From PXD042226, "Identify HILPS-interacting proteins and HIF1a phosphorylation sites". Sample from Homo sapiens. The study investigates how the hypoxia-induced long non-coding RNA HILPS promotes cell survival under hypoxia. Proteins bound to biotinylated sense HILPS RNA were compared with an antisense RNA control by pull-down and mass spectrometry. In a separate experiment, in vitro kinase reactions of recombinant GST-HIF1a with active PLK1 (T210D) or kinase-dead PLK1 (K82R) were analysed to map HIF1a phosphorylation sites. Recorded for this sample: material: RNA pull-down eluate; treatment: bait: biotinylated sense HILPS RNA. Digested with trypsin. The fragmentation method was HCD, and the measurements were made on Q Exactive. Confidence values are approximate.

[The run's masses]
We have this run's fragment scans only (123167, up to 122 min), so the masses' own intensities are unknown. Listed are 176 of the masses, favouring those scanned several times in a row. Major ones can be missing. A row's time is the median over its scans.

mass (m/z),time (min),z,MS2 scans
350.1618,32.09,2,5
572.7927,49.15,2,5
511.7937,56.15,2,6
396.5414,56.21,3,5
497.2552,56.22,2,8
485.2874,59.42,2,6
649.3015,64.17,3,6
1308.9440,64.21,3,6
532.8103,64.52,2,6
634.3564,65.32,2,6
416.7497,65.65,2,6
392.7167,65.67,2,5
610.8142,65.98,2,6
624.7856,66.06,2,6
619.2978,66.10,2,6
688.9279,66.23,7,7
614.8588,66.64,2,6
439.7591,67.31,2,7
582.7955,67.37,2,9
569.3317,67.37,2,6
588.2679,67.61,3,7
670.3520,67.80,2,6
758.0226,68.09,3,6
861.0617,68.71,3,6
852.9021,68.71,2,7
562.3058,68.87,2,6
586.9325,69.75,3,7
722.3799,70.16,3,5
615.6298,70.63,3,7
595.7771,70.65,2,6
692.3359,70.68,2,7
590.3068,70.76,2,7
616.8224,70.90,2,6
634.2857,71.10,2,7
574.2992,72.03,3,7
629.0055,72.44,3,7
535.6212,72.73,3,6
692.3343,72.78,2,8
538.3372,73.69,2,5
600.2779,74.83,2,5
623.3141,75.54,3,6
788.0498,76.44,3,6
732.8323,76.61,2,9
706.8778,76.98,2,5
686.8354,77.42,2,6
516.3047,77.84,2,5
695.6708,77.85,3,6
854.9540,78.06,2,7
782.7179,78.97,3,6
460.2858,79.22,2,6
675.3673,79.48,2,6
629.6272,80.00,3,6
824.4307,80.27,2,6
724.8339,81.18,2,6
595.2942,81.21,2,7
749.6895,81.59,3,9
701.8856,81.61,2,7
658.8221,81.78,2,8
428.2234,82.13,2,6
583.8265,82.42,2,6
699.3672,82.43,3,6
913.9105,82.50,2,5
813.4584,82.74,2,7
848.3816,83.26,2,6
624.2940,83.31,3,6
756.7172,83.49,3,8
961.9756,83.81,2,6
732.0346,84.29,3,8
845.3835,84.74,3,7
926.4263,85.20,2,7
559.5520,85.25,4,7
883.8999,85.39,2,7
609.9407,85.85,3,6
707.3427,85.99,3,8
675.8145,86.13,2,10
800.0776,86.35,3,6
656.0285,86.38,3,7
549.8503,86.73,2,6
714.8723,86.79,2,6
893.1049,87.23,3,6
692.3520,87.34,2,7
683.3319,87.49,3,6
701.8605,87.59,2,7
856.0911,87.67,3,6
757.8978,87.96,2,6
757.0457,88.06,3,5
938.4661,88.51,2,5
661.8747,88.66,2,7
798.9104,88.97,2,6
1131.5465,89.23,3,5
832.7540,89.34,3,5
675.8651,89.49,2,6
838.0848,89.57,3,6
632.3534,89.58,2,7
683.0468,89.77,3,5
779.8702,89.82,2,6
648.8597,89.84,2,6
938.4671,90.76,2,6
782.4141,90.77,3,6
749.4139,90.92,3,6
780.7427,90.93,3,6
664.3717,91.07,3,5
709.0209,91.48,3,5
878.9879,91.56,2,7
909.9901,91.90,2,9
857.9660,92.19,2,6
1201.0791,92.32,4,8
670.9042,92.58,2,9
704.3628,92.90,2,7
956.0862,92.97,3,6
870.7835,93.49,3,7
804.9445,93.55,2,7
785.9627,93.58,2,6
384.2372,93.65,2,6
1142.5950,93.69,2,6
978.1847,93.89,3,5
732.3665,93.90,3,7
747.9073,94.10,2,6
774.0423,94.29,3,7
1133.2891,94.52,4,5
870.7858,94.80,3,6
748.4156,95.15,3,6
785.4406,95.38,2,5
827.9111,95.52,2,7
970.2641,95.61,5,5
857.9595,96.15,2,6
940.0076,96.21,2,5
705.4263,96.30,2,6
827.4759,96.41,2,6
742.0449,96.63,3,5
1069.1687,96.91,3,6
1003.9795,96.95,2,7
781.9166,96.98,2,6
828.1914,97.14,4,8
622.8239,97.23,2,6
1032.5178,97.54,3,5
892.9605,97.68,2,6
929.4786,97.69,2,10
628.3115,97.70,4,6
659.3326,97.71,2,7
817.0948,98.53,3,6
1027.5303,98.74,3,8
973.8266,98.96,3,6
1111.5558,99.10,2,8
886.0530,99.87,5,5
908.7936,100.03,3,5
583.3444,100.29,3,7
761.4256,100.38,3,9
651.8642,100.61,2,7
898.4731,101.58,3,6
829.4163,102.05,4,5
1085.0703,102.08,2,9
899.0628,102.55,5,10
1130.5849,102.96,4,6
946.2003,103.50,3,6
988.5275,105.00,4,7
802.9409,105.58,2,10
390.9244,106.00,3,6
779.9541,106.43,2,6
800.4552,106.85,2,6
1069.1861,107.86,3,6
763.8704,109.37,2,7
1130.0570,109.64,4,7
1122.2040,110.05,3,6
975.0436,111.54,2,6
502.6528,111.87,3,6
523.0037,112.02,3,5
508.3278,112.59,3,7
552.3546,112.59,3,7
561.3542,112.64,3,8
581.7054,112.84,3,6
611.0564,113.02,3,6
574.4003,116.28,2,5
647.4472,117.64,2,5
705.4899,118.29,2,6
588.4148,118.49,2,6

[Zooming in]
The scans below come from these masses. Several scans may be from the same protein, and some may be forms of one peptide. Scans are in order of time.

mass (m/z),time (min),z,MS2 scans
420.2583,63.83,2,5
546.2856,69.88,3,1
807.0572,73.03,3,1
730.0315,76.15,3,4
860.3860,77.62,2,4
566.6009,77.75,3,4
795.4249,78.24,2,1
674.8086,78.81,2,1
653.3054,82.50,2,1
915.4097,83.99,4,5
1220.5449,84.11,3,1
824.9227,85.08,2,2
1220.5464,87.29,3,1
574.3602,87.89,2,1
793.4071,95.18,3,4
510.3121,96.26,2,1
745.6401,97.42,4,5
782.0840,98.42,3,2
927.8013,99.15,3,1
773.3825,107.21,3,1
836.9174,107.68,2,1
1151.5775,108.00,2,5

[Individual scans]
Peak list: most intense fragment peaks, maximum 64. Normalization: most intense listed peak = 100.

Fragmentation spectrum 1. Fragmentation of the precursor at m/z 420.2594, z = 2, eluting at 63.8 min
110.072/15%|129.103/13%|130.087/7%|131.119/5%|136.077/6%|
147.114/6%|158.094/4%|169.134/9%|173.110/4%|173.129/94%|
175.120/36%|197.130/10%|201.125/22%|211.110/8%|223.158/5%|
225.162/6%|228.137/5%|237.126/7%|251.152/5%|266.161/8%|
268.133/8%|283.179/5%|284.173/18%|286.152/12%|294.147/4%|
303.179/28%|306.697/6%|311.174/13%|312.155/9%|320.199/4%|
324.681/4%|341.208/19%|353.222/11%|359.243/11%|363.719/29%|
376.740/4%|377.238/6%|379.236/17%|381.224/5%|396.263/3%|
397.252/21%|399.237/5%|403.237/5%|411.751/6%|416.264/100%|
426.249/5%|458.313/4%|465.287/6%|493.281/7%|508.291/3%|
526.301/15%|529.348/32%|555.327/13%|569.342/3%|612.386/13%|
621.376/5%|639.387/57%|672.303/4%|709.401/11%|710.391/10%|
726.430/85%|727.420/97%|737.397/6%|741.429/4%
Sequence: LNT[-18.0106]LLQR
P(correct): 90%
Source protein: Heterogeneous nuclear ribonucleoprotein U (HNRNPU, Q00839) (or a close relative)
Fragment assignments: 175.120 y1 +R; 303.179 y2 +Q; 416.264 y3 +L; 529.348 y4 +L; 612.386 y5 +T[-18.0106]; 306.697 y5++; 726.430 y6 +N; 363.719 y6++; 228.137 b2 +LN; 311.174 b3 +T[-18.0106]; 158.094 y1-NH3; 286.152 y2-NH3; 399.237 y3-NH3; 709.401 y6-NH3; 211.110 b2-NH3; 294.147 b3-NH3; 283.179 a3; 411.751 precursor-NH3++

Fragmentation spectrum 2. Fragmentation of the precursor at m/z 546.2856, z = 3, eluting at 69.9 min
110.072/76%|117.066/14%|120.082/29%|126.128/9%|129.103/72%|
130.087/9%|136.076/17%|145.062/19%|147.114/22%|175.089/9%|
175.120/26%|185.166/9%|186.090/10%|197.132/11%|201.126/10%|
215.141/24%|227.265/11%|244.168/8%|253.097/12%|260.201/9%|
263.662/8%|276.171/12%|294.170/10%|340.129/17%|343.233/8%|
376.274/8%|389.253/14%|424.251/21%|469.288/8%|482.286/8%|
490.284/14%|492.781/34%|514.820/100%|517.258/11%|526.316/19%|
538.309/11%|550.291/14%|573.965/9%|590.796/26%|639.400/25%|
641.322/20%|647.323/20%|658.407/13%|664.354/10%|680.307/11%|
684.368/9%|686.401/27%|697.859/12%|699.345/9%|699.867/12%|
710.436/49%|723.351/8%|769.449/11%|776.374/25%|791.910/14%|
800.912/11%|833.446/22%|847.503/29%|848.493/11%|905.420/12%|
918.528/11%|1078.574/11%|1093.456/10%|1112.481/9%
Sequence: EILTFKEHSDYVR
P(correct): 99%
Source protein: U3 small nucleolar RNA-associated protein 15 homolog (UTP15, Q8TED0)
Fragment assignments: 175.120 y1 +R; 776.374 y6; 905.420 y7 +E; 517.258 y8++ +K; 590.796 y9++ +F; 641.322 y10++ +T; 697.859 y11++ +L; 723.351 b12-NH3++; 215.141 a2; 340.129 internal HSD; 110.072 imm(H); 120.082 imm(F); 136.076 imm(Y)

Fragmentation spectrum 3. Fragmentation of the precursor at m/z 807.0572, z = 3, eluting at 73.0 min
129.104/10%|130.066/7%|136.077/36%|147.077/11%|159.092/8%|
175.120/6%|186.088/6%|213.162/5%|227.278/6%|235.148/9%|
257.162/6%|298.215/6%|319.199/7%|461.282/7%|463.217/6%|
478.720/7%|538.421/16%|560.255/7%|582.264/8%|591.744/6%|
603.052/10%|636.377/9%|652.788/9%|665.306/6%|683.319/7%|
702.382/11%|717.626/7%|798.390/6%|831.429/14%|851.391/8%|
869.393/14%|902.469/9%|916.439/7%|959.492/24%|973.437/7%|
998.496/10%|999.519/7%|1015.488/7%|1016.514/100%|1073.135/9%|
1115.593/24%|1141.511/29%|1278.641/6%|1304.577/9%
Sequence: NAHSATTWSGQYVGGAEARINTQ
P(correct): 99%
Source protein: Streptavidin (P22629, Streptomyces avidinii), a common contaminant
Fragment assignments: 147.077 y1 +Q; 702.382 y6; 831.429 y7 +E; 902.469 y8 +A; 959.492 y9 +G; 1016.514 y10 +G; 1115.593 y11 +V; 1278.641 y12 +Y; 186.088 b2 +NA; 582.264 b6; 683.319 b7 +T; 869.393 b8 +W; 478.720 b9++ +S; 1141.511 b11 +GQ; 1304.577 b12 +Y; 652.788 b12++; 998.496 y10-H2O; 665.306 b7-H2O; 851.391 b8-H2O; 136.077 imm(Y); 159.092 imm(W)

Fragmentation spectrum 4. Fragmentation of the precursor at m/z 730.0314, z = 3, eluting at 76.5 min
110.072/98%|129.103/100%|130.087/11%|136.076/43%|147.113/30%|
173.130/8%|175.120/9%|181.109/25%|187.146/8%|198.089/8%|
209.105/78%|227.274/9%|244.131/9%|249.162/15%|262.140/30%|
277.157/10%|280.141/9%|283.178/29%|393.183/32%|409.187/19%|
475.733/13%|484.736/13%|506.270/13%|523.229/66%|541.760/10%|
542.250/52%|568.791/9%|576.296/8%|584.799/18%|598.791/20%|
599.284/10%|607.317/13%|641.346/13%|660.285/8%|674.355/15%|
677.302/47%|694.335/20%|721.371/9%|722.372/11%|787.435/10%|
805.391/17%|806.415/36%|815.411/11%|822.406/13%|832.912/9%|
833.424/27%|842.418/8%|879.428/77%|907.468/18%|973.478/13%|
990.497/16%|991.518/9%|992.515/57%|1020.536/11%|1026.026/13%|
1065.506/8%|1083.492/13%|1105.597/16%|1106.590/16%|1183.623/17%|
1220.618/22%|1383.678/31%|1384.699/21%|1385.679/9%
Sequence: HAAENPGKYN[+0.9840]ILGTNTIMDK
P(correct): 99%
Source protein: Heterogeneous nuclear ribonucleoprotein U (HNRNPU, Q00839)
Fragment assignments: 147.113 y1 +K; 262.140 y2 +D; 393.183 y3 +M; 506.270 y4 +I; 607.317 y5 +T; 822.406 y7 +TN; 879.428 y8 +G; 992.515 y9 +L; 1105.597 y10 +I; 1220.618 y11 +N[+0.9840]; 1383.678 y12 +Y; 833.424 y15++ +PGK; 990.497 y18++ +AEN; 1026.026 y19++ +A; 209.105 b2 +HA; 280.141 b3 +A; 409.187 b4 +E; 523.229 b5 +N; 677.302 b7 +PG; 805.391 b8 +K; 484.736 b9++ +Y; 1083.492 b10 +N[+0.9840]; 542.250 b10++; 598.791 b11++ +I; 129.103 y1-H2O; 130.087 y1-NH3; 244.131 y2-H2O; 660.285 b7-NH3; 475.733 b9-H2O++; 832.912 b16-H2O++; 181.109 a2; 283.178 internal PGK; 674.355 internal PGKYN[+0.9840]I; 110.072 imm(H); 136.076 imm(Y)

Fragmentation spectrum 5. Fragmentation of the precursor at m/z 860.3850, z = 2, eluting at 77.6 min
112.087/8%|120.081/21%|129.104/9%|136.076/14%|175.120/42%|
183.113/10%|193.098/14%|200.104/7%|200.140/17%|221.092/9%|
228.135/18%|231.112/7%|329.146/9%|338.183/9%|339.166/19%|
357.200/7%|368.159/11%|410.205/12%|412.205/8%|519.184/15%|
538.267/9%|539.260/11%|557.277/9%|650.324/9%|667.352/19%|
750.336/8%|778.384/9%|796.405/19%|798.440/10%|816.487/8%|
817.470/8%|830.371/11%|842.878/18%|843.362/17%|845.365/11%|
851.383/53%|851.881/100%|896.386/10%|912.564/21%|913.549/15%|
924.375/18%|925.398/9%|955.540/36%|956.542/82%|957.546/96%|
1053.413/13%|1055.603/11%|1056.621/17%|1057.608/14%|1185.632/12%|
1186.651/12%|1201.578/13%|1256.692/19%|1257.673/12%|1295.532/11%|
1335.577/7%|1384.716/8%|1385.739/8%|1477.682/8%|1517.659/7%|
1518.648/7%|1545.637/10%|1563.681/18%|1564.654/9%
Sequence: GYFEYIEENKYSR with a sodium ion in place of a proton (+21.982 Da); the site is not settled
P(correct): 90%
Source protein: Heterogeneous nuclear ribonucleoprotein U (HNRNPU, Q00839)
Fragment assignments: 175.120 y1 +R; 667.352 y5; 796.405 y6 +E; 1201.578 y9 +YIE; 750.336 y11++ +FE[+21.9819]; 221.092 b2 +GY; 368.159 b3 +F; 519.184 b4 +E[+21.9819]; 924.375 b7 +YIE; 1053.413 b8 +E; 1295.532 b10 +NK; 1545.637 b12 +YS; 650.324 y5-NH3; 778.384 y6-H2O; 1335.577 y10-NH3; 193.098 a2; 1517.659 a12; 851.383 precursor-H2O++; 851.881 precursor-NH3++; 112.087 imm(R-NH3); 120.081 imm(F); 136.076 imm(Y)

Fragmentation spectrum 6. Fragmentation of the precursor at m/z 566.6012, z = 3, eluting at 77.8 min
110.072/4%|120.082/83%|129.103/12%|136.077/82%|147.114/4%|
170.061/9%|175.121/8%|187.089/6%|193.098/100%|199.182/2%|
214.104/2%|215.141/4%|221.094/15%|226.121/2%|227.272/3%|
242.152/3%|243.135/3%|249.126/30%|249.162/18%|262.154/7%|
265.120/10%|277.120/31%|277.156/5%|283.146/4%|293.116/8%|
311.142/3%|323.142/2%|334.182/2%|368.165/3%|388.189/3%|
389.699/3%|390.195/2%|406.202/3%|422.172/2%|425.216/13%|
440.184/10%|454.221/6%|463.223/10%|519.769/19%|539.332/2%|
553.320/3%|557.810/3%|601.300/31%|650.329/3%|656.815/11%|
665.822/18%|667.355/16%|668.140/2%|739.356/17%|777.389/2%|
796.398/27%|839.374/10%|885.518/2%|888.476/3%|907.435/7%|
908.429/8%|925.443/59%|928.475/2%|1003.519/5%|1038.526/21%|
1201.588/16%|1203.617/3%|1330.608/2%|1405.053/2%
Compared with scan 5, the neutral mass is about 21.97 Da lighter. Shared peaks include scan 5's b2, b3, y1, y5, y6 and y9. Shifted by that mass, divided by the ion's charge: scan 5's y11++ to 739.356.
Sequence: GYFEYIEENKYSR
P(correct): 99%
Source protein: Heterogeneous nuclear ribonucleoprotein U (HNRNPU, Q00839)
Fragment assignments: 175.121 y1 +R; 262.154 y2 +S; 425.216 y3 +Y; 553.320 y4 +K; 277.156 y4++; 667.355 y5 +N; 334.182 y5++; 796.398 y6 +E; 925.443 y7 +E; 463.223 y7++; 1038.526 y8 +I; 519.769 y8++; 1201.588 y9 +Y; 601.300 y9++; 665.822 y10++ +E; 739.356 y11++ +F; 221.094 b2 +GY; 368.165 b3 +F; 650.329 y5-NH3; 389.699 y6-H2O++; 390.195 y6-NH3++; 907.435 y7-H2O; 908.429 y7-NH3; 454.221 y7-H2O++; 656.815 y10-H2O++; 193.098 a2; 215.141 internal IE-CO; 243.135 internal IE; 249.126 internal FE-CO; 265.120 internal EY-CO; 277.120 internal FE; 283.146 internal YF-CO; 293.116 internal EY; 311.142 internal YF; 388.189 internal EYI-H2O; 406.202 internal EYI; 422.172 internal YFE-H2O; 440.184 internal YFE; 120.082 imm(F); 136.077 imm(Y)

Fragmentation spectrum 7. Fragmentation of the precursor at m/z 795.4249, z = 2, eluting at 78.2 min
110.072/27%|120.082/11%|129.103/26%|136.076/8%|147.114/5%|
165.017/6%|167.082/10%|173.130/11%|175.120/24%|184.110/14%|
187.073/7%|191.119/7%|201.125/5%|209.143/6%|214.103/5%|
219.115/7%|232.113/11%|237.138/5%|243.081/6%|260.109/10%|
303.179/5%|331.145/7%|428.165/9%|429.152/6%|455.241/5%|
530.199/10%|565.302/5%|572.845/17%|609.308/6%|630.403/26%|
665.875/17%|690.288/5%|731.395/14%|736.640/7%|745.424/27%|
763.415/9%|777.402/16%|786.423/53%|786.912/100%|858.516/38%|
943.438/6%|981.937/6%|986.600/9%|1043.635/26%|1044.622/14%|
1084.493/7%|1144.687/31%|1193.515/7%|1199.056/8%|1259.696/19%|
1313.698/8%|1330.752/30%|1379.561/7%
Sequence: QMADTGKLN[+0.9840]TLLQR
P(correct): 98%
Source protein: Heterogeneous nuclear ribonucleoprotein U (HNRNPU, Q00839)
Fragment assignments: 175.120 y1 +R; 303.179 y2 +Q; 630.403 y5 +TLL; 745.424 y6 +N[+0.9840]; 858.516 y7 +L; 986.600 y8 +K; 1043.635 y9 +G; 1144.687 y10 +T; 572.845 y10++; 1259.696 y11 +D; 1330.752 y12 +A; 665.875 y12++; 731.395 y13++ +M; 260.109 b2 +QM; 331.145 b3 +A; 1313.698 y12-NH3; 243.081 b2-NH3; 428.165 b4-H2O; 429.152 b4-NH3; 530.199 b5-NH3; 943.438 b9-NH3; 232.113 a2; 786.423 precursor-H2O++; 786.912 precursor-NH3++; 187.073 internal AD

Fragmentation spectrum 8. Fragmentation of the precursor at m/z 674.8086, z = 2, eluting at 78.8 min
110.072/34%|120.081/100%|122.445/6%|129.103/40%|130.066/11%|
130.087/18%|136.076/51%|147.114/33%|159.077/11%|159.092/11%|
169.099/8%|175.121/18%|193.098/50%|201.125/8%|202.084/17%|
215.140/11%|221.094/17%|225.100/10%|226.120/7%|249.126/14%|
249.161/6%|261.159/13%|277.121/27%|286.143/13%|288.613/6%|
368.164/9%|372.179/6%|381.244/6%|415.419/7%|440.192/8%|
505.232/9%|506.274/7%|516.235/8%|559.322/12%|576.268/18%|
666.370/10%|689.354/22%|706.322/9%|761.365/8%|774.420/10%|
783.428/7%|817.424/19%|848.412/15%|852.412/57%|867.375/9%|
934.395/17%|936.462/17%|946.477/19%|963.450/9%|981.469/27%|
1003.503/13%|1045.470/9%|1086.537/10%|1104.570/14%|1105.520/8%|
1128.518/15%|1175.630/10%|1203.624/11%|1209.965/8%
Sequence: GYFEYIE[+57.0215]ENK
P(correct): 35%
Not ruled out: GYFEYIEE[+57.0215]NK (35%); other (30%)
Same sequence; the site is what is uncertain.
Source protein: Heterogeneous nuclear ribonucleoprotein U (HNRNPU, Q00839), if the peptide is right
Fragment assignments for the first candidate: 147.114 y1 +K; 261.159 y2 +N; 576.268 y4 +E[+57.0215]E; 689.354 y5 +I; 852.412 y6 +Y; 981.469 y7 +E; 1128.518 y8 +F; 221.094 b2 +GY; 368.164 b3 +F; 129.103 y1-H2O; 130.087 y1-NH3; 963.450 y7-H2O; 193.098 a2; 249.126 internal FE-CO; 277.121 internal FE; 120.081 imm(F); 136.076 imm(Y)

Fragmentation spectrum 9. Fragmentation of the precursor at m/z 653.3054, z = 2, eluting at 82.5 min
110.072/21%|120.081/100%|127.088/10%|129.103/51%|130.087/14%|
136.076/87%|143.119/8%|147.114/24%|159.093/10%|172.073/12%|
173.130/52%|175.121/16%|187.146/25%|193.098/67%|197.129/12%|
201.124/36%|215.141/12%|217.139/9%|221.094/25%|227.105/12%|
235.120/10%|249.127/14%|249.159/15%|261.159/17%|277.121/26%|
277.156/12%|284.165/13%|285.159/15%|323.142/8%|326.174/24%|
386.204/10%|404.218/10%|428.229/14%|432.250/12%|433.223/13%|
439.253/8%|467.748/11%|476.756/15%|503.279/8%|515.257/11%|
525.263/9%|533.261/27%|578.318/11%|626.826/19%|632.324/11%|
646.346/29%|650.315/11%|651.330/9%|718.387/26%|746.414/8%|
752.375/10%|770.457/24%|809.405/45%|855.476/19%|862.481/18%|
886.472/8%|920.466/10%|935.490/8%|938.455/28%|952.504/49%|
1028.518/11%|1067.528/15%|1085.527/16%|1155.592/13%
Against scan 6, the neutral mass is about 392.19 Da lighter. The peaks in common include scan 6's b2. Moved by the same mass: that scan's y6 to 404.218 (y3 here), y7 to 533.261 (y4 here), y8 to 646.346 (y5 here), y9 to 809.405 (y6 here).
Sequence: GYFEYIEE[+14.0157]NK
P(correct): 90%
Source protein: Heterogeneous nuclear ribonucleoprotein U (HNRNPU, Q00839)
Fragment assignments: 147.114 y1 +K; 261.159 y2 +N; 404.218 y3 +E[+14.0157]; 533.261 y4 +E; 646.346 y5 +I; 809.405 y6 +Y; 938.455 y7 +E; 1085.527 y8 +F; 221.094 b2 +GY; 129.103 y1-H2O; 130.087 y1-NH3; 386.204 y3-H2O; 193.098 a2; 120.081 imm(F); 136.076 imm(Y)

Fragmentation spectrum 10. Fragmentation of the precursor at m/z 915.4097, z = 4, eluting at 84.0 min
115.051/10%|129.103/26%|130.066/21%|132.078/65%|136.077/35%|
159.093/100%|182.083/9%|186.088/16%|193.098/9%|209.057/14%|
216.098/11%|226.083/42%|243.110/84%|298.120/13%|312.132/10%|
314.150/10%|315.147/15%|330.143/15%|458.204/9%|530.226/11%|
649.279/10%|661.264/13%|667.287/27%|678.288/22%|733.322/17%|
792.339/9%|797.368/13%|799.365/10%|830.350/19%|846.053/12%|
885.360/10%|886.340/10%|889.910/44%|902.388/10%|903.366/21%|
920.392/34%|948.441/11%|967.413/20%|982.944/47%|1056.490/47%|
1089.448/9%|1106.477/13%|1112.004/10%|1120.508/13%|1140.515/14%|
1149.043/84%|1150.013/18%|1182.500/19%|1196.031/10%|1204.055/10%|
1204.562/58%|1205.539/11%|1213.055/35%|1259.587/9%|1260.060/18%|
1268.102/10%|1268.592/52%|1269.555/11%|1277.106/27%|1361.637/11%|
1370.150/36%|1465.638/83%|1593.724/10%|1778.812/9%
Sequence: NQSQGYNQWQQGQFWGQKPWSQHYHQGYY
P(correct): 99%
Source protein: Heterogeneous nuclear ribonucleoprotein U (HNRNPU, Q00839)
Fragment assignments: 182.083 y1 +Y; 530.226 y4 +QGY; 667.287 y5 +H; 830.350 y6 +Y; 967.413 y7 +H; 1182.500 y9 +SQ; 1465.638 y11 +PW; 733.322 y11++; 1593.724 y12 +K; 797.368 y12++; 1778.812 y14 +GQ; 889.910 y14++; 982.944 y15++ +W; 1056.490 y16++ +F; 1120.508 y17++ +Q; 1213.055 y19++ +QG; 243.110 b2 +NQ; 330.143 b3 +S; 458.204 b4 +Q; 678.288 b6 +GY; 792.339 b7 +N; 920.392 b8 +Q; 1106.477 b9 +W; 1112.004 y17-NH3++; 1140.515 y18-NH3++; 1204.055 y19-H2O++; 226.083 b2-NH3; 312.132 b3-H2O; 661.264 b6-NH3; 902.388 b8-H2O; 903.366 b8-NH3; 1089.448 b9-NH3; 186.088 internal QG; 216.098 internal QS; 314.150 internal QQG; 315.147 internal QW; 136.077 imm(Y); 159.093 imm(W)

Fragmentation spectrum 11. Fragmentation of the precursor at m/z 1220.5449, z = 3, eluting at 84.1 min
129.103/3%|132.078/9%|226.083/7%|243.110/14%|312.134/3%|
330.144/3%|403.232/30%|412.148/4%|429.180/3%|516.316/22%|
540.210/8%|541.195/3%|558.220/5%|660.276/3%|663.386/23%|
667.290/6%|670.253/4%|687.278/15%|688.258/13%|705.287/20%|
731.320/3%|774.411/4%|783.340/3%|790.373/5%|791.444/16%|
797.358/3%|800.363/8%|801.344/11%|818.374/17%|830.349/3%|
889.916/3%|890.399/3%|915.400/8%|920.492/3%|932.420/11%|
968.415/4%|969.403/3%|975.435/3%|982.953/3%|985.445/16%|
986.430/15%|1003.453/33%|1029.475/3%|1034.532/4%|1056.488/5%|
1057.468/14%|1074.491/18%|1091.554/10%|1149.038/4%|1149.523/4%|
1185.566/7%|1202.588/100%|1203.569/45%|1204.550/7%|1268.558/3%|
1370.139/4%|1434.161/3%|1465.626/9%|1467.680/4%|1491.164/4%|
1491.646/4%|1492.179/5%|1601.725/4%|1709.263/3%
Sequence: NQSQGYN[+0.9840]QWQQGQFWGQKPWSQHYHQGYY
P(correct): 45%
Not ruled out: NQSQGYNQWQQGQFWGQKPWSQHYHQGYY with an M+1 precursor (25%); NQSQGYNQ[+0.9840]WQQGQFWGQKPWSQHYHQGYY (5%); other (25%)
Source protein: Heterogeneous nuclear ribonucleoprotein U (HNRNPU, Q00839), if the peptide is right
Fragment assignments for the first candidate: 667.290 y5; 830.349 y6 +Y; 1465.626 y11; 797.358 y12++ +K; 889.916 y14++ +GQ; 982.953 y15++ +W; 1056.488 y16++ +F; 1149.038 y18++ +GQ; 1370.139 y21++ +WQQ; 1434.161 y22++ +Q; 1491.646 y23++ +N[+0.9840]; 1601.725 y25++ +GY; 1709.263 y27++ +SQ; 243.110 b2 +NQ; 330.144 b3 +S; 1204.550 y19-NH3++; 1268.558 y20-NH3++; 226.083 b2-NH3; 312.134 b3-H2O; 660.276 b6-H2O

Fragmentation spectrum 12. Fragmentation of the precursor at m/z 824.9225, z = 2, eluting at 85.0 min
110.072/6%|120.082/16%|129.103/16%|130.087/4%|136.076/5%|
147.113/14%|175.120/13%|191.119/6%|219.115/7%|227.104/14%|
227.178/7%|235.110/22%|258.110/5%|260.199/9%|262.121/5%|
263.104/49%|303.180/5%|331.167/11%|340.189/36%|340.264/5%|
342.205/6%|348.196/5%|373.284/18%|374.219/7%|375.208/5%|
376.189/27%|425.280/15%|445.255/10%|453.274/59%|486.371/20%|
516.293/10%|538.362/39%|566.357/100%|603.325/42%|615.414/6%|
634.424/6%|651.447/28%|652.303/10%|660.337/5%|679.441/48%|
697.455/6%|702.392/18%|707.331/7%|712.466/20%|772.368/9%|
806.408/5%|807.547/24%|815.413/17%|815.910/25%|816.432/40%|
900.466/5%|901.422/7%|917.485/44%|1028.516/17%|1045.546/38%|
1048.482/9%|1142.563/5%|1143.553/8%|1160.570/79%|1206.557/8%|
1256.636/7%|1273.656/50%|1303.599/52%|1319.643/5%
Sequence: N[+0.9840]FILDQTNVSAAAQR
P(correct): 98%
Source protein: Heterogeneous nuclear ribonucleoprotein U (HNRNPU, Q00839)
Fragment assignments: 175.120 y1 +R; 303.180 y2 +Q; 374.219 y3 +A; 445.255 y4 +A; 516.293 y5 +A; 603.325 y6 +S; 702.392 y7 +V; 816.432 y8 +N; 917.485 y9 +T; 1045.546 y10 +Q; 1160.570 y11 +D; 1273.656 y12 +L; 263.104 b2 +N[+0.9840]F; 376.189 b3 +I; 900.466 y9-NH3; 1142.563 y11-H2O; 1143.553 y11-NH3; 1256.636 y12-NH3; 1028.516 b9-H2O; 235.110 a2; 348.196 a3; 815.910 precursor-H2O++; 227.178 internal IL; 342.205 internal ILD; 120.082 imm(F)

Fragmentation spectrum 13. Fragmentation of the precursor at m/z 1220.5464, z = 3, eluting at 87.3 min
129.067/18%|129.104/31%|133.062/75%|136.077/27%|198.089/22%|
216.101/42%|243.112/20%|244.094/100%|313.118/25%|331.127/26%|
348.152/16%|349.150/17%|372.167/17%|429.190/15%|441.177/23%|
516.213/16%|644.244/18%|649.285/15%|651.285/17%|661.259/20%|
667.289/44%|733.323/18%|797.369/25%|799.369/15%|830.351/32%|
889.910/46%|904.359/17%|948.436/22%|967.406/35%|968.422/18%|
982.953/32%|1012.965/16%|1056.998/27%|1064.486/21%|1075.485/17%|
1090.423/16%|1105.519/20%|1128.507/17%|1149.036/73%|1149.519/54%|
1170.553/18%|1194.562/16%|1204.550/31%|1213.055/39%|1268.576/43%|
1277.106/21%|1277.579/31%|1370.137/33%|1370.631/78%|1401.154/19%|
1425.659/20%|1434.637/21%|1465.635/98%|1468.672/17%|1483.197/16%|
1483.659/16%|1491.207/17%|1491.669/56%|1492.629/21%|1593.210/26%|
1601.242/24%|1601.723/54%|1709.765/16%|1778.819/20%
Compared with scan 10, this peptide measures about 1.01 Da heavier. The peaks in common include scan 10's y7, y11, y11++, y12++, y14, y14++, y15++ and y19++.
Sequence: N[+0.9840]QSQGYNQWQQGQFWGQKPWSQHYHQGYY
P(correct): 70%
Not ruled out: NQ[+0.9840]SQGYNQWQQGQFWGQKPWSQHYHQGYY (15%); other (15%)
Same sequence; the site is what is uncertain.
Source protein: Heterogeneous nuclear ribonucleoprotein U (HNRNPU, Q00839)
Fragment assignments for the first candidate: 667.289 y5; 830.351 y6 +Y; 967.406 y7 +H; 1465.635 y11; 733.323 y11++; 797.369 y12++ +K; 1778.819 y14 +GQ; 889.910 y14++; 982.953 y15++ +W; 1149.036 y18++ +GQF; 1213.055 y19++ +Q; 1370.137 y21++ +WQ; 244.094 b2 +N[+0.9840]Q; 331.127 b3 +S; 516.213 b5 +QG; 1204.550 y19-NH3++; 1268.576 y20-NH3++; 1425.659 y22-NH3++; 313.118 b3-H2O; 441.177 b4-H2O; 661.259 b6-H2O; 904.359 b8-NH3; 1090.423 b9-NH3; 216.101 a2; 243.112 internal NQ; 372.167 internal WGQ; 429.190 internal NQW; 136.077 imm(Y); 1370.631 y21++ 13C

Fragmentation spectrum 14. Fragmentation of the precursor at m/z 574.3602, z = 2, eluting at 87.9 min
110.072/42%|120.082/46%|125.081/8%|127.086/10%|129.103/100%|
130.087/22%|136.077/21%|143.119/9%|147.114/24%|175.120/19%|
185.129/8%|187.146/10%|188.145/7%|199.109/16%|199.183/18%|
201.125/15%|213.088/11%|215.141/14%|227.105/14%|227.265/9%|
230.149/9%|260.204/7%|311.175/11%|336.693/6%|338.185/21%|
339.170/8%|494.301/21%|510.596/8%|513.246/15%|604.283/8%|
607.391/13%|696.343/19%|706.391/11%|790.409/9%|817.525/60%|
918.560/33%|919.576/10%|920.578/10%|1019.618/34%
Sequence: KTTPLLSFLK
P(correct): 99%
Source protein: Regulator of nonsense transcripts 3B (UPF3B, Q9BZI7)
Fragment assignments: 147.114 y1 +K; 260.204 y2 +L; 494.301 y4 +SF; 607.391 y5 +L; 817.525 y7 +PL; 918.560 y8 +T; 1019.618 y9 +T; 230.149 b2 +KT; 129.103 y1-H2O; 130.087 y1-NH3; 120.082 imm(F)

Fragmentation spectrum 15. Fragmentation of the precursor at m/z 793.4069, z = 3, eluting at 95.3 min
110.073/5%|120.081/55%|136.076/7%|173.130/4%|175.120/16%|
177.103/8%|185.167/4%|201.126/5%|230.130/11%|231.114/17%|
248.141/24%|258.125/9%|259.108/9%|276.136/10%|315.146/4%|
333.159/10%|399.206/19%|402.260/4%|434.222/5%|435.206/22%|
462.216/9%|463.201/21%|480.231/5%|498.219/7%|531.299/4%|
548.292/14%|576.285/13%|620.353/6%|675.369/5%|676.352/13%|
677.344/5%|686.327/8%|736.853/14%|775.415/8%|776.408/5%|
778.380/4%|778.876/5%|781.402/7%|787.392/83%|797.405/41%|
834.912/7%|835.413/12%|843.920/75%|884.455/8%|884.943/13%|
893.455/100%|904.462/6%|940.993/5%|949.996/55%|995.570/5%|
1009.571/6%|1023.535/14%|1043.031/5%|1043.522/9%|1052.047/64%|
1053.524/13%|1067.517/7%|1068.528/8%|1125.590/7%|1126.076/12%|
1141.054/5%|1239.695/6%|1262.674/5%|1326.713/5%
Sequence: QFGFIVLTTSAGIMDHEEARR
P(correct): 99%
Source protein: Small ribosomal subunit protein uS8 (RPS15A, P62244)
Fragment assignments: 175.120 y1 +R; 402.260 y3 +AR; 531.299 y4 +E; 797.405 y6 +HE; 399.206 y6++; 686.327 y12++; 736.853 y13++ +T; 843.920 y15++ +LT; 893.455 y16++ +V; 949.996 y17++ +I; 1023.535 y18++ +F; 1052.047 y19++ +G; 1125.590 y20++ +F; 276.136 b2 +QF; 333.159 b3 +G; 480.231 b4 +F; 778.380 y14-H2O++; 834.912 y15-H2O++; 835.413 y15-NH3++; 884.455 y16-H2O++; 884.943 y16-NH3++; 940.993 y17-H2O++; 1043.031 y19-H2O++; 1043.522 y19-NH3++; 258.125 b2-H2O; 259.108 b2-NH3; 315.146 b3-H2O; 462.216 b4-H2O; 463.201 b4-NH3; 576.285 b5-NH3; 248.141 a2; 110.073 imm(H); 120.081 imm(F); 778.876 y14-H2O++ 13C

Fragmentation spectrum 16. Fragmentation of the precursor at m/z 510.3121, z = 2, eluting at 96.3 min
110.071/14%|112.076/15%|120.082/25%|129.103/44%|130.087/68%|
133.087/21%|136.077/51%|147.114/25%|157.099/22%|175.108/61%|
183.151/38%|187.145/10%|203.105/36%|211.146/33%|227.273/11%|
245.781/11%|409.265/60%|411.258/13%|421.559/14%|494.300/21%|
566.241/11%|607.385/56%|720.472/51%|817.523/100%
Relative to scan 14, this peptide measures about 128.10 Da lighter. The peaks in common include scan 14's y1, y4, y5 and y7.
Sequence: TTPLLSFLK
P(correct): 99%
Source protein: Regulator of nonsense transcripts 3B (UPF3B, Q9BZI7)
Fragment assignments: 147.114 y1 +K; 494.300 y4 +SFL; 607.385 y5 +L; 720.472 y6 +L; 817.523 y7 +P; 409.265 y7++; 203.105 b2 +TT; 129.103 y1-H2O; 130.087 y1-NH3; 175.108 a2; 183.151 internal PL-CO; 211.146 internal PL; 120.082 imm(F)

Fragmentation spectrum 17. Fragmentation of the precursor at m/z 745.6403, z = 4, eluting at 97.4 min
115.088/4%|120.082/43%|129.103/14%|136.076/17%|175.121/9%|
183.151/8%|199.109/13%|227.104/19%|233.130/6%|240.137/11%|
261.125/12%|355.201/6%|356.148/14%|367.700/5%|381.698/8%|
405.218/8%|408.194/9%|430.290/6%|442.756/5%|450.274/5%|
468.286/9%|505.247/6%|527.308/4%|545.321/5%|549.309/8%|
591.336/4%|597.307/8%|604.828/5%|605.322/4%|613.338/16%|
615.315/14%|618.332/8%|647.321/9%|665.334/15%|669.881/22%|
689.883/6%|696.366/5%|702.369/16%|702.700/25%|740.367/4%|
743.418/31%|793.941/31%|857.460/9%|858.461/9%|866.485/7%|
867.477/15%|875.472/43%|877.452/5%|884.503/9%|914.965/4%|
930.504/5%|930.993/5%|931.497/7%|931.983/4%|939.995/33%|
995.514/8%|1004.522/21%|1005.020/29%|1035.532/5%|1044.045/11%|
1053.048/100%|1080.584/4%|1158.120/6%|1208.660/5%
Sequence: EKPYFPIPEEYTFIQNVPLEDRVR
P(correct): 99%
Source protein: Heterogeneous nuclear ribonucleoprotein U (HNRNPU, Q00839)
Fragment assignments: 175.121 y1 +R; 430.290 y3 +RV; 545.321 y4 +D; 884.503 y7 +PLE; 442.756 y7++; 549.309 y9++ +NV; 613.338 y10++ +Q; 669.881 y11++ +I; 743.418 y12++ +F; 793.941 y13++ +T; 939.995 y15++ +EY; 1004.522 y16++ +E; 1053.048 y17++ +P; 702.369 y17+++; 1158.120 y19++ +PI; 355.201 b3 +EKP; 665.334 b5 +YF; 381.698 b6++ +P; 875.472 b7 +I; 527.308 y4-H2O; 866.485 y7-H2O; 867.477 y7-NH3; 1080.584 y9-NH3; 1208.660 y10-NH3; 604.828 y10-NH3++; 930.993 y15-H2O++; 995.514 y16-H2O++; 1044.045 y17-H2O++; 240.137 b2-H2O; 647.321 b5-H2O; 857.460 b7-H2O; 199.109 internal PE-CO; 227.104 internal PE; 233.130 internal PY-CO; 261.125 internal PY; 356.148 internal PEE; 408.194 internal PYF; 505.247 internal PYFP; 618.332 internal PYFPI; 120.082 imm(F); 136.076 imm(Y); 702.700 y17+++ 13C; 858.461 b7-H2O 13C; 931.497 y15-H2O++ 13C; 1005.020 y16++ 13C

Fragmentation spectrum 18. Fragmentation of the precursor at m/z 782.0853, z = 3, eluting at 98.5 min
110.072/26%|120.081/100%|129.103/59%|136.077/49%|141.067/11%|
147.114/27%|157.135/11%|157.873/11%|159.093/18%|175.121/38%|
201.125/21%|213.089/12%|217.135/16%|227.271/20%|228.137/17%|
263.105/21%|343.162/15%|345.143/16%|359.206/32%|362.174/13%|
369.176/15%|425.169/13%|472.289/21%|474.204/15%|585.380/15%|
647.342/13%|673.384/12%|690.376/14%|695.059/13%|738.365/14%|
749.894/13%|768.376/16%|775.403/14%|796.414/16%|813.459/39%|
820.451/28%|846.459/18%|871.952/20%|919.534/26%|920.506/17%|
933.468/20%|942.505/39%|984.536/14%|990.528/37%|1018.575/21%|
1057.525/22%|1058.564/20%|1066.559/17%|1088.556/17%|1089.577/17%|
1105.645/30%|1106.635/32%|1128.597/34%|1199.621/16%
Sequence: FDVQLKDLEKWQ[+0.9840]NNLLPSR
P(correct): 95%
Source protein: Small ribosomal subunit protein uS8 (RPS15A, P62244)
Fragment assignments: 175.121 y1 +R; 359.206 y3 +PS; 472.289 y4 +L; 585.380 y5 +L; 813.459 y7 +NN; 942.505 y8 +Q[+0.9840]; 1128.597 y9 +W; 749.894 y12++ +LEK; 263.105 b2 +FD; 362.174 b3 +V; 846.459 b7; 1088.556 b9 +LE; 228.137 y4-NH3++; 1199.621 b10-NH3; 984.536 b16-H2O++; 343.162 internal DVQ; 120.081 imm(F); 159.093 imm(W)

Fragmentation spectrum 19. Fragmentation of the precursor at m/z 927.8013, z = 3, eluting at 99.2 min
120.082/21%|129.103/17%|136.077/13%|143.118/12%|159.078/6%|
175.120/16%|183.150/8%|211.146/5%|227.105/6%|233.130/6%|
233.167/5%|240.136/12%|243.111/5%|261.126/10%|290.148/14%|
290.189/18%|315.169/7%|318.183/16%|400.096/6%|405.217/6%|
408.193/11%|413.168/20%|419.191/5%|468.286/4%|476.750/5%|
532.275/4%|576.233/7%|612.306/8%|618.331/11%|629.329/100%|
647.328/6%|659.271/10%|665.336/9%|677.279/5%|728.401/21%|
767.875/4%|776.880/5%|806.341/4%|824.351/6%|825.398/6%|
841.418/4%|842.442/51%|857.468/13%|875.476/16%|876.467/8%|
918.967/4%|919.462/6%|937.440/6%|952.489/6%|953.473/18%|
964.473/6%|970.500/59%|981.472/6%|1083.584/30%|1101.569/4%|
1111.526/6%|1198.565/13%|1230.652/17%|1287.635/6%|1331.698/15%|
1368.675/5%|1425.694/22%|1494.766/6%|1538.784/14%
Against scan 17, the neutral mass is about 198.15 Da lighter. Recurring here: scan 17's b5, b7 and y1.
Sequence: EKPYFPIPEE[+57.0215]YTFIQNVPLEDR
P(correct): 85%
Not ruled out: EKPYFPIPE[+57.0215]EYTFIQNVPLEDR (5%)
Same sequence; the site is what is uncertain.
Source protein: Heterogeneous nuclear ribonucleoprotein U (HNRNPU, Q00839)
Fragment assignments for the first candidate: 175.120 y1 +R; 290.148 y2 +D; 419.191 y3 +E; 532.275 y4 +L; 629.329 y5 +P; 315.169 y5++; 728.401 y6 +V; 842.442 y7 +N; 970.500 y8 +Q; 1083.584 y9 +I; 1230.652 y10 +F; 1331.698 y11 +T; 1494.766 y12 +Y; 665.336 b5; 875.476 b7 +PI; 1101.569 b9 +PE; 1287.635 b10 +E[+57.0215]; 612.306 y5-NH3; 952.489 y8-H2O; 953.473 y8-NH3; 476.750 y8-H2O++; 240.136 b2-H2O; 647.328 b5-H2O; 857.468 b7-H2O; 183.150 internal PI-CO; 211.146 internal PI; 227.105 internal PE; 233.130 internal PY-CO; 243.111 internal QN; 261.126 internal PY; 408.193 internal PYF; 413.168 internal PEE[+57.0215]; 576.233 internal PEE[+57.0215]Y; 618.331 internal PYFPI; 677.279 internal PEE[+57.0215]YT; 824.351 internal PEE[+57.0215]YTF; 120.082 imm(F); 136.077 imm(Y)

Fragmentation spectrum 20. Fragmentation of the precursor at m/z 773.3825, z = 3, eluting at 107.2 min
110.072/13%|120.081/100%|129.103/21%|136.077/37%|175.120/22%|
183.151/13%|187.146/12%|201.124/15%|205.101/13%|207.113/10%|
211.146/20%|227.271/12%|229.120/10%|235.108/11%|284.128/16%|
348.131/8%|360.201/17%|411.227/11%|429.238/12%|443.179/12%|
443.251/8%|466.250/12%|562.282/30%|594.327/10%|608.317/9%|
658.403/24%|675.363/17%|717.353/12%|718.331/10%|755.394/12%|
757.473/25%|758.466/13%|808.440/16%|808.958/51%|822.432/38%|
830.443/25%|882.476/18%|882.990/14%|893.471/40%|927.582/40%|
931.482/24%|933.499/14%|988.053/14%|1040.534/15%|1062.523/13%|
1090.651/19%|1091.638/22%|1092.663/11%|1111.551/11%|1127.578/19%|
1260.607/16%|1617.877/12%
Sequence: DRLSASSLTMESFAFLW[+15.9949]AGGR
P(correct): 90%
Source protein: Heterogeneous nuclear ribonucleoprotein U (HNRNPU, Q00839)
Fragment assignments: 175.120 y1 +R; 360.201 y4 +AGG; 562.282 y5 +W[+15.9949]; 675.363 y6 +L; 822.432 y7 +F; 893.471 y8 +A; 1040.534 y9 +F; 1127.578 y10 +S; 717.353 b7; 830.443 b8 +L; 931.482 b9 +T; 466.250 b9++; 1062.523 b10 +M; 1260.607 b12-H2O; 201.124 internal LS; 207.113 internal SF-CO; 235.108 internal SF; 120.081 imm(F)

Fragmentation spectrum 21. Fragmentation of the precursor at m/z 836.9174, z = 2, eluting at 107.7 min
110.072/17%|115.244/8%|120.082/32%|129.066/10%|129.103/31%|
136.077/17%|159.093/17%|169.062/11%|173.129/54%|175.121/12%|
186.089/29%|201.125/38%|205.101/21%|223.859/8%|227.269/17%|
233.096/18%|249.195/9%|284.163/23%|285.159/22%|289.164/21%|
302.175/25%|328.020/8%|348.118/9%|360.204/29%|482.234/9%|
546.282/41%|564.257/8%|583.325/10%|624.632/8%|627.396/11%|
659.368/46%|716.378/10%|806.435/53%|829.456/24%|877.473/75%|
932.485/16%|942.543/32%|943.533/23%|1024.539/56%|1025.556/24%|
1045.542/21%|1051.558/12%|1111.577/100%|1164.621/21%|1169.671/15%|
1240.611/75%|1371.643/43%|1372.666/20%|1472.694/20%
Sequence: SLTMESFAFLWAGGR
P(correct): 99%
Source protein: Heterogeneous nuclear ribonucleoprotein U (HNRNPU, Q00839)
Fragment assignments: 175.121 y1 +R; 289.164 y3 +GG; 360.204 y4 +A; 546.282 y5 +W; 659.368 y6 +L; 806.435 y7 +F; 877.473 y8 +A; 1024.539 y9 +F; 1111.577 y10 +S; 1240.611 y11 +E; 1371.643 y12 +M; 1472.694 y13 +T; 201.125 b2 +SL; 302.175 b3 +T; 284.163 b3-H2O; 173.129 a2; 129.066 internal AG; 186.089 internal AGG; 205.101 internal TM-CO; 233.096 internal TM; 120.082 imm(F); 159.093 imm(W)

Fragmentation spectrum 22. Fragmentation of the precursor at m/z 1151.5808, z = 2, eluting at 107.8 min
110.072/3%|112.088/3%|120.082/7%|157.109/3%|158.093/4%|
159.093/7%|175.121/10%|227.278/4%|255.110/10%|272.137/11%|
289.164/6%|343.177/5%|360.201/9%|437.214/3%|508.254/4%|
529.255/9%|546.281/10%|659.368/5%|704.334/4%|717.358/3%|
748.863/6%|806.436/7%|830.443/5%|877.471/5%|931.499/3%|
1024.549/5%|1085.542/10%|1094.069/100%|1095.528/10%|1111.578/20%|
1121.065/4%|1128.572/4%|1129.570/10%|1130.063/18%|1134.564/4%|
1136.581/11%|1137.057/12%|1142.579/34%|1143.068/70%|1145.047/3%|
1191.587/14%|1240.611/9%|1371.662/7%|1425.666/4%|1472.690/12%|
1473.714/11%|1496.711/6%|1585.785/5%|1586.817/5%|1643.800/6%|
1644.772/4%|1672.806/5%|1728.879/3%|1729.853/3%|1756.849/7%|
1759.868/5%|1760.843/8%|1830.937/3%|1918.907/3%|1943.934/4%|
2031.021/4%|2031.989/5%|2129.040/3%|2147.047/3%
Compared with scan 20, this peptide measures about 15.98 Da lighter. Shared peaks include that scan's b7, b8, b9, y1 and y4. Shifted by that mass: that scan's y7 to 806.436, y9 to 1024.549, y10 to 1111.578.
Sequence: DRLSASSLTMESFAFLWAGGR
P(correct): 90%
Source protein: Heterogeneous nuclear ribonucleoprotein U (HNRNPU, Q00839)
Fragment assignments: 175.121 y1 +R; 289.164 y3 +GG; 360.201 y4 +A; 546.281 y5 +W; 659.368 y6 +L; 806.436 y7 +F; 877.471 y8 +A; 1024.549 y9 +F; 1111.578 y10 +S; 1240.611 y11 +E; 1371.662 y12 +M; 1472.690 y13 +T; 1585.785 y14 +L; 1672.806 y15 +S; 1759.868 y16 +S; 2031.021 y19 +LSA; 1094.069 y20++ +R; 272.137 b2 +DR; 717.358 b7; 830.443 b8 +L; 931.499 b9 +T; 1191.587 b11 +ME; 1425.666 b13 +SF; 1496.711 b14 +A; 748.863 b14++; 1643.800 b15 +F; 1756.849 b16 +L; 157.109 y1-H2O; 158.093 y1-NH3; 343.177 y4-NH3; 529.255 y5-NH3; 1085.542 y20-NH3++; 255.110 b2-NH3; 704.334 b13-H2O++; 1728.879 a16; 1142.579 precursor-H2O++; 1143.068 precursor-NH3++; 112.088 imm(R-NH3); 120.082 imm(F); 159.093 imm(W)

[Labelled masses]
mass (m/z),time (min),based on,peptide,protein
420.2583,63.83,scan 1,LNT[-18.0106]LLQR,HNRNPU (or a close relative)
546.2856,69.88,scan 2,EILTFKEHSDYVR,UTP15
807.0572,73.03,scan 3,NAHSATTWSGQYVGGAEARINTQ,"Streptavidin (P22629) of Streptomyces avidinii, a contaminant"
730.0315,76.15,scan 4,HAAENPGKYN[+0.9840]ILGTNTIMDK,HNRNPU
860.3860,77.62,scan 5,"GYFEYIEENKYSR plus a sodium ion in place of a proton (+21.982 Da), site not determined",HNRNPU
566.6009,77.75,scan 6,GYFEYIEENKYSR,HNRNPU
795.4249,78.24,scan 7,QMADTGKLN[+0.9840]TLLQR,HNRNPU
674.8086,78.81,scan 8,GYFEYIE[+57.0215]ENK (only a guess),"HNRNPU, if the peptide is right"
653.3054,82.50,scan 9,GYFEYIEE[+14.0157]NK,HNRNPU
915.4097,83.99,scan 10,NQSQGYNQWQQGQFWGQKPWSQHYHQGYY,HNRNPU
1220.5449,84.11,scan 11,NQSQGYN[+0.9840]QWQQGQFWGQKPWSQHYHQGYY (only a guess),"HNRNPU, if the peptide is right"
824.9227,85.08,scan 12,N[+0.9840]FILDQTNVSAAAQR,HNRNPU
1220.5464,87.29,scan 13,N[+0.9840]QSQGYNQWQQGQFWGQKPWSQHYHQGYY (site uncertain),HNRNPU
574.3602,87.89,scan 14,KTTPLLSFLK,UPF3B
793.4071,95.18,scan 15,QFGFIVLTTSAGIMDHEEARR,RPS15A
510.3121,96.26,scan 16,TTPLLSFLK,UPF3B
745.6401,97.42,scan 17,EKPYFPIPEEYTFIQNVPLEDRVR,HNRNPU
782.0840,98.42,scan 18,FDVQLKDLEKWQ[+0.9840]NNLLPSR,RPS15A
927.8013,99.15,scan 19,EKPYFPIPEE[+57.0215]YTFIQNVPLEDR (site uncertain),HNRNPU
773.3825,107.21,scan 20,DRLSASSLTMESFAFLW[+15.9949]AGGR,HNRNPU
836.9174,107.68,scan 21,SLTMESFAFLWAGGR,HNRNPU
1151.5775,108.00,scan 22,DRLSASSLTMESFAFLWAGGR,HNRNPU

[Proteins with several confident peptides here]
- Scans 1, 4, 5, 6, 7, 9, 10, 12, 13, 17, 19, 20, 21 and 22: 11 peptides of Heterogeneous nuclear ribonucleoprotein U (HNRNPU, Q00839). These scans cover residues 256-268, 304-324, 463-486, 517-536, 545-558, 576-590 and 797-825 of its 825 residues. 1 of the peptides could also come from a close relative. Scans 8 and 11 may belong here too.
- Scans 14 and 16: 2 peptides of Regulator of nonsense transcripts 3B (UPF3B, Q9BZI7). These scans cover residues 196-205 of its 483 residues.
- Scans 15 and 18: 2 peptides of Small ribosomal subunit protein uS8 (RPS15A, P62244). These scans cover residues 79-118 of its 130 residues.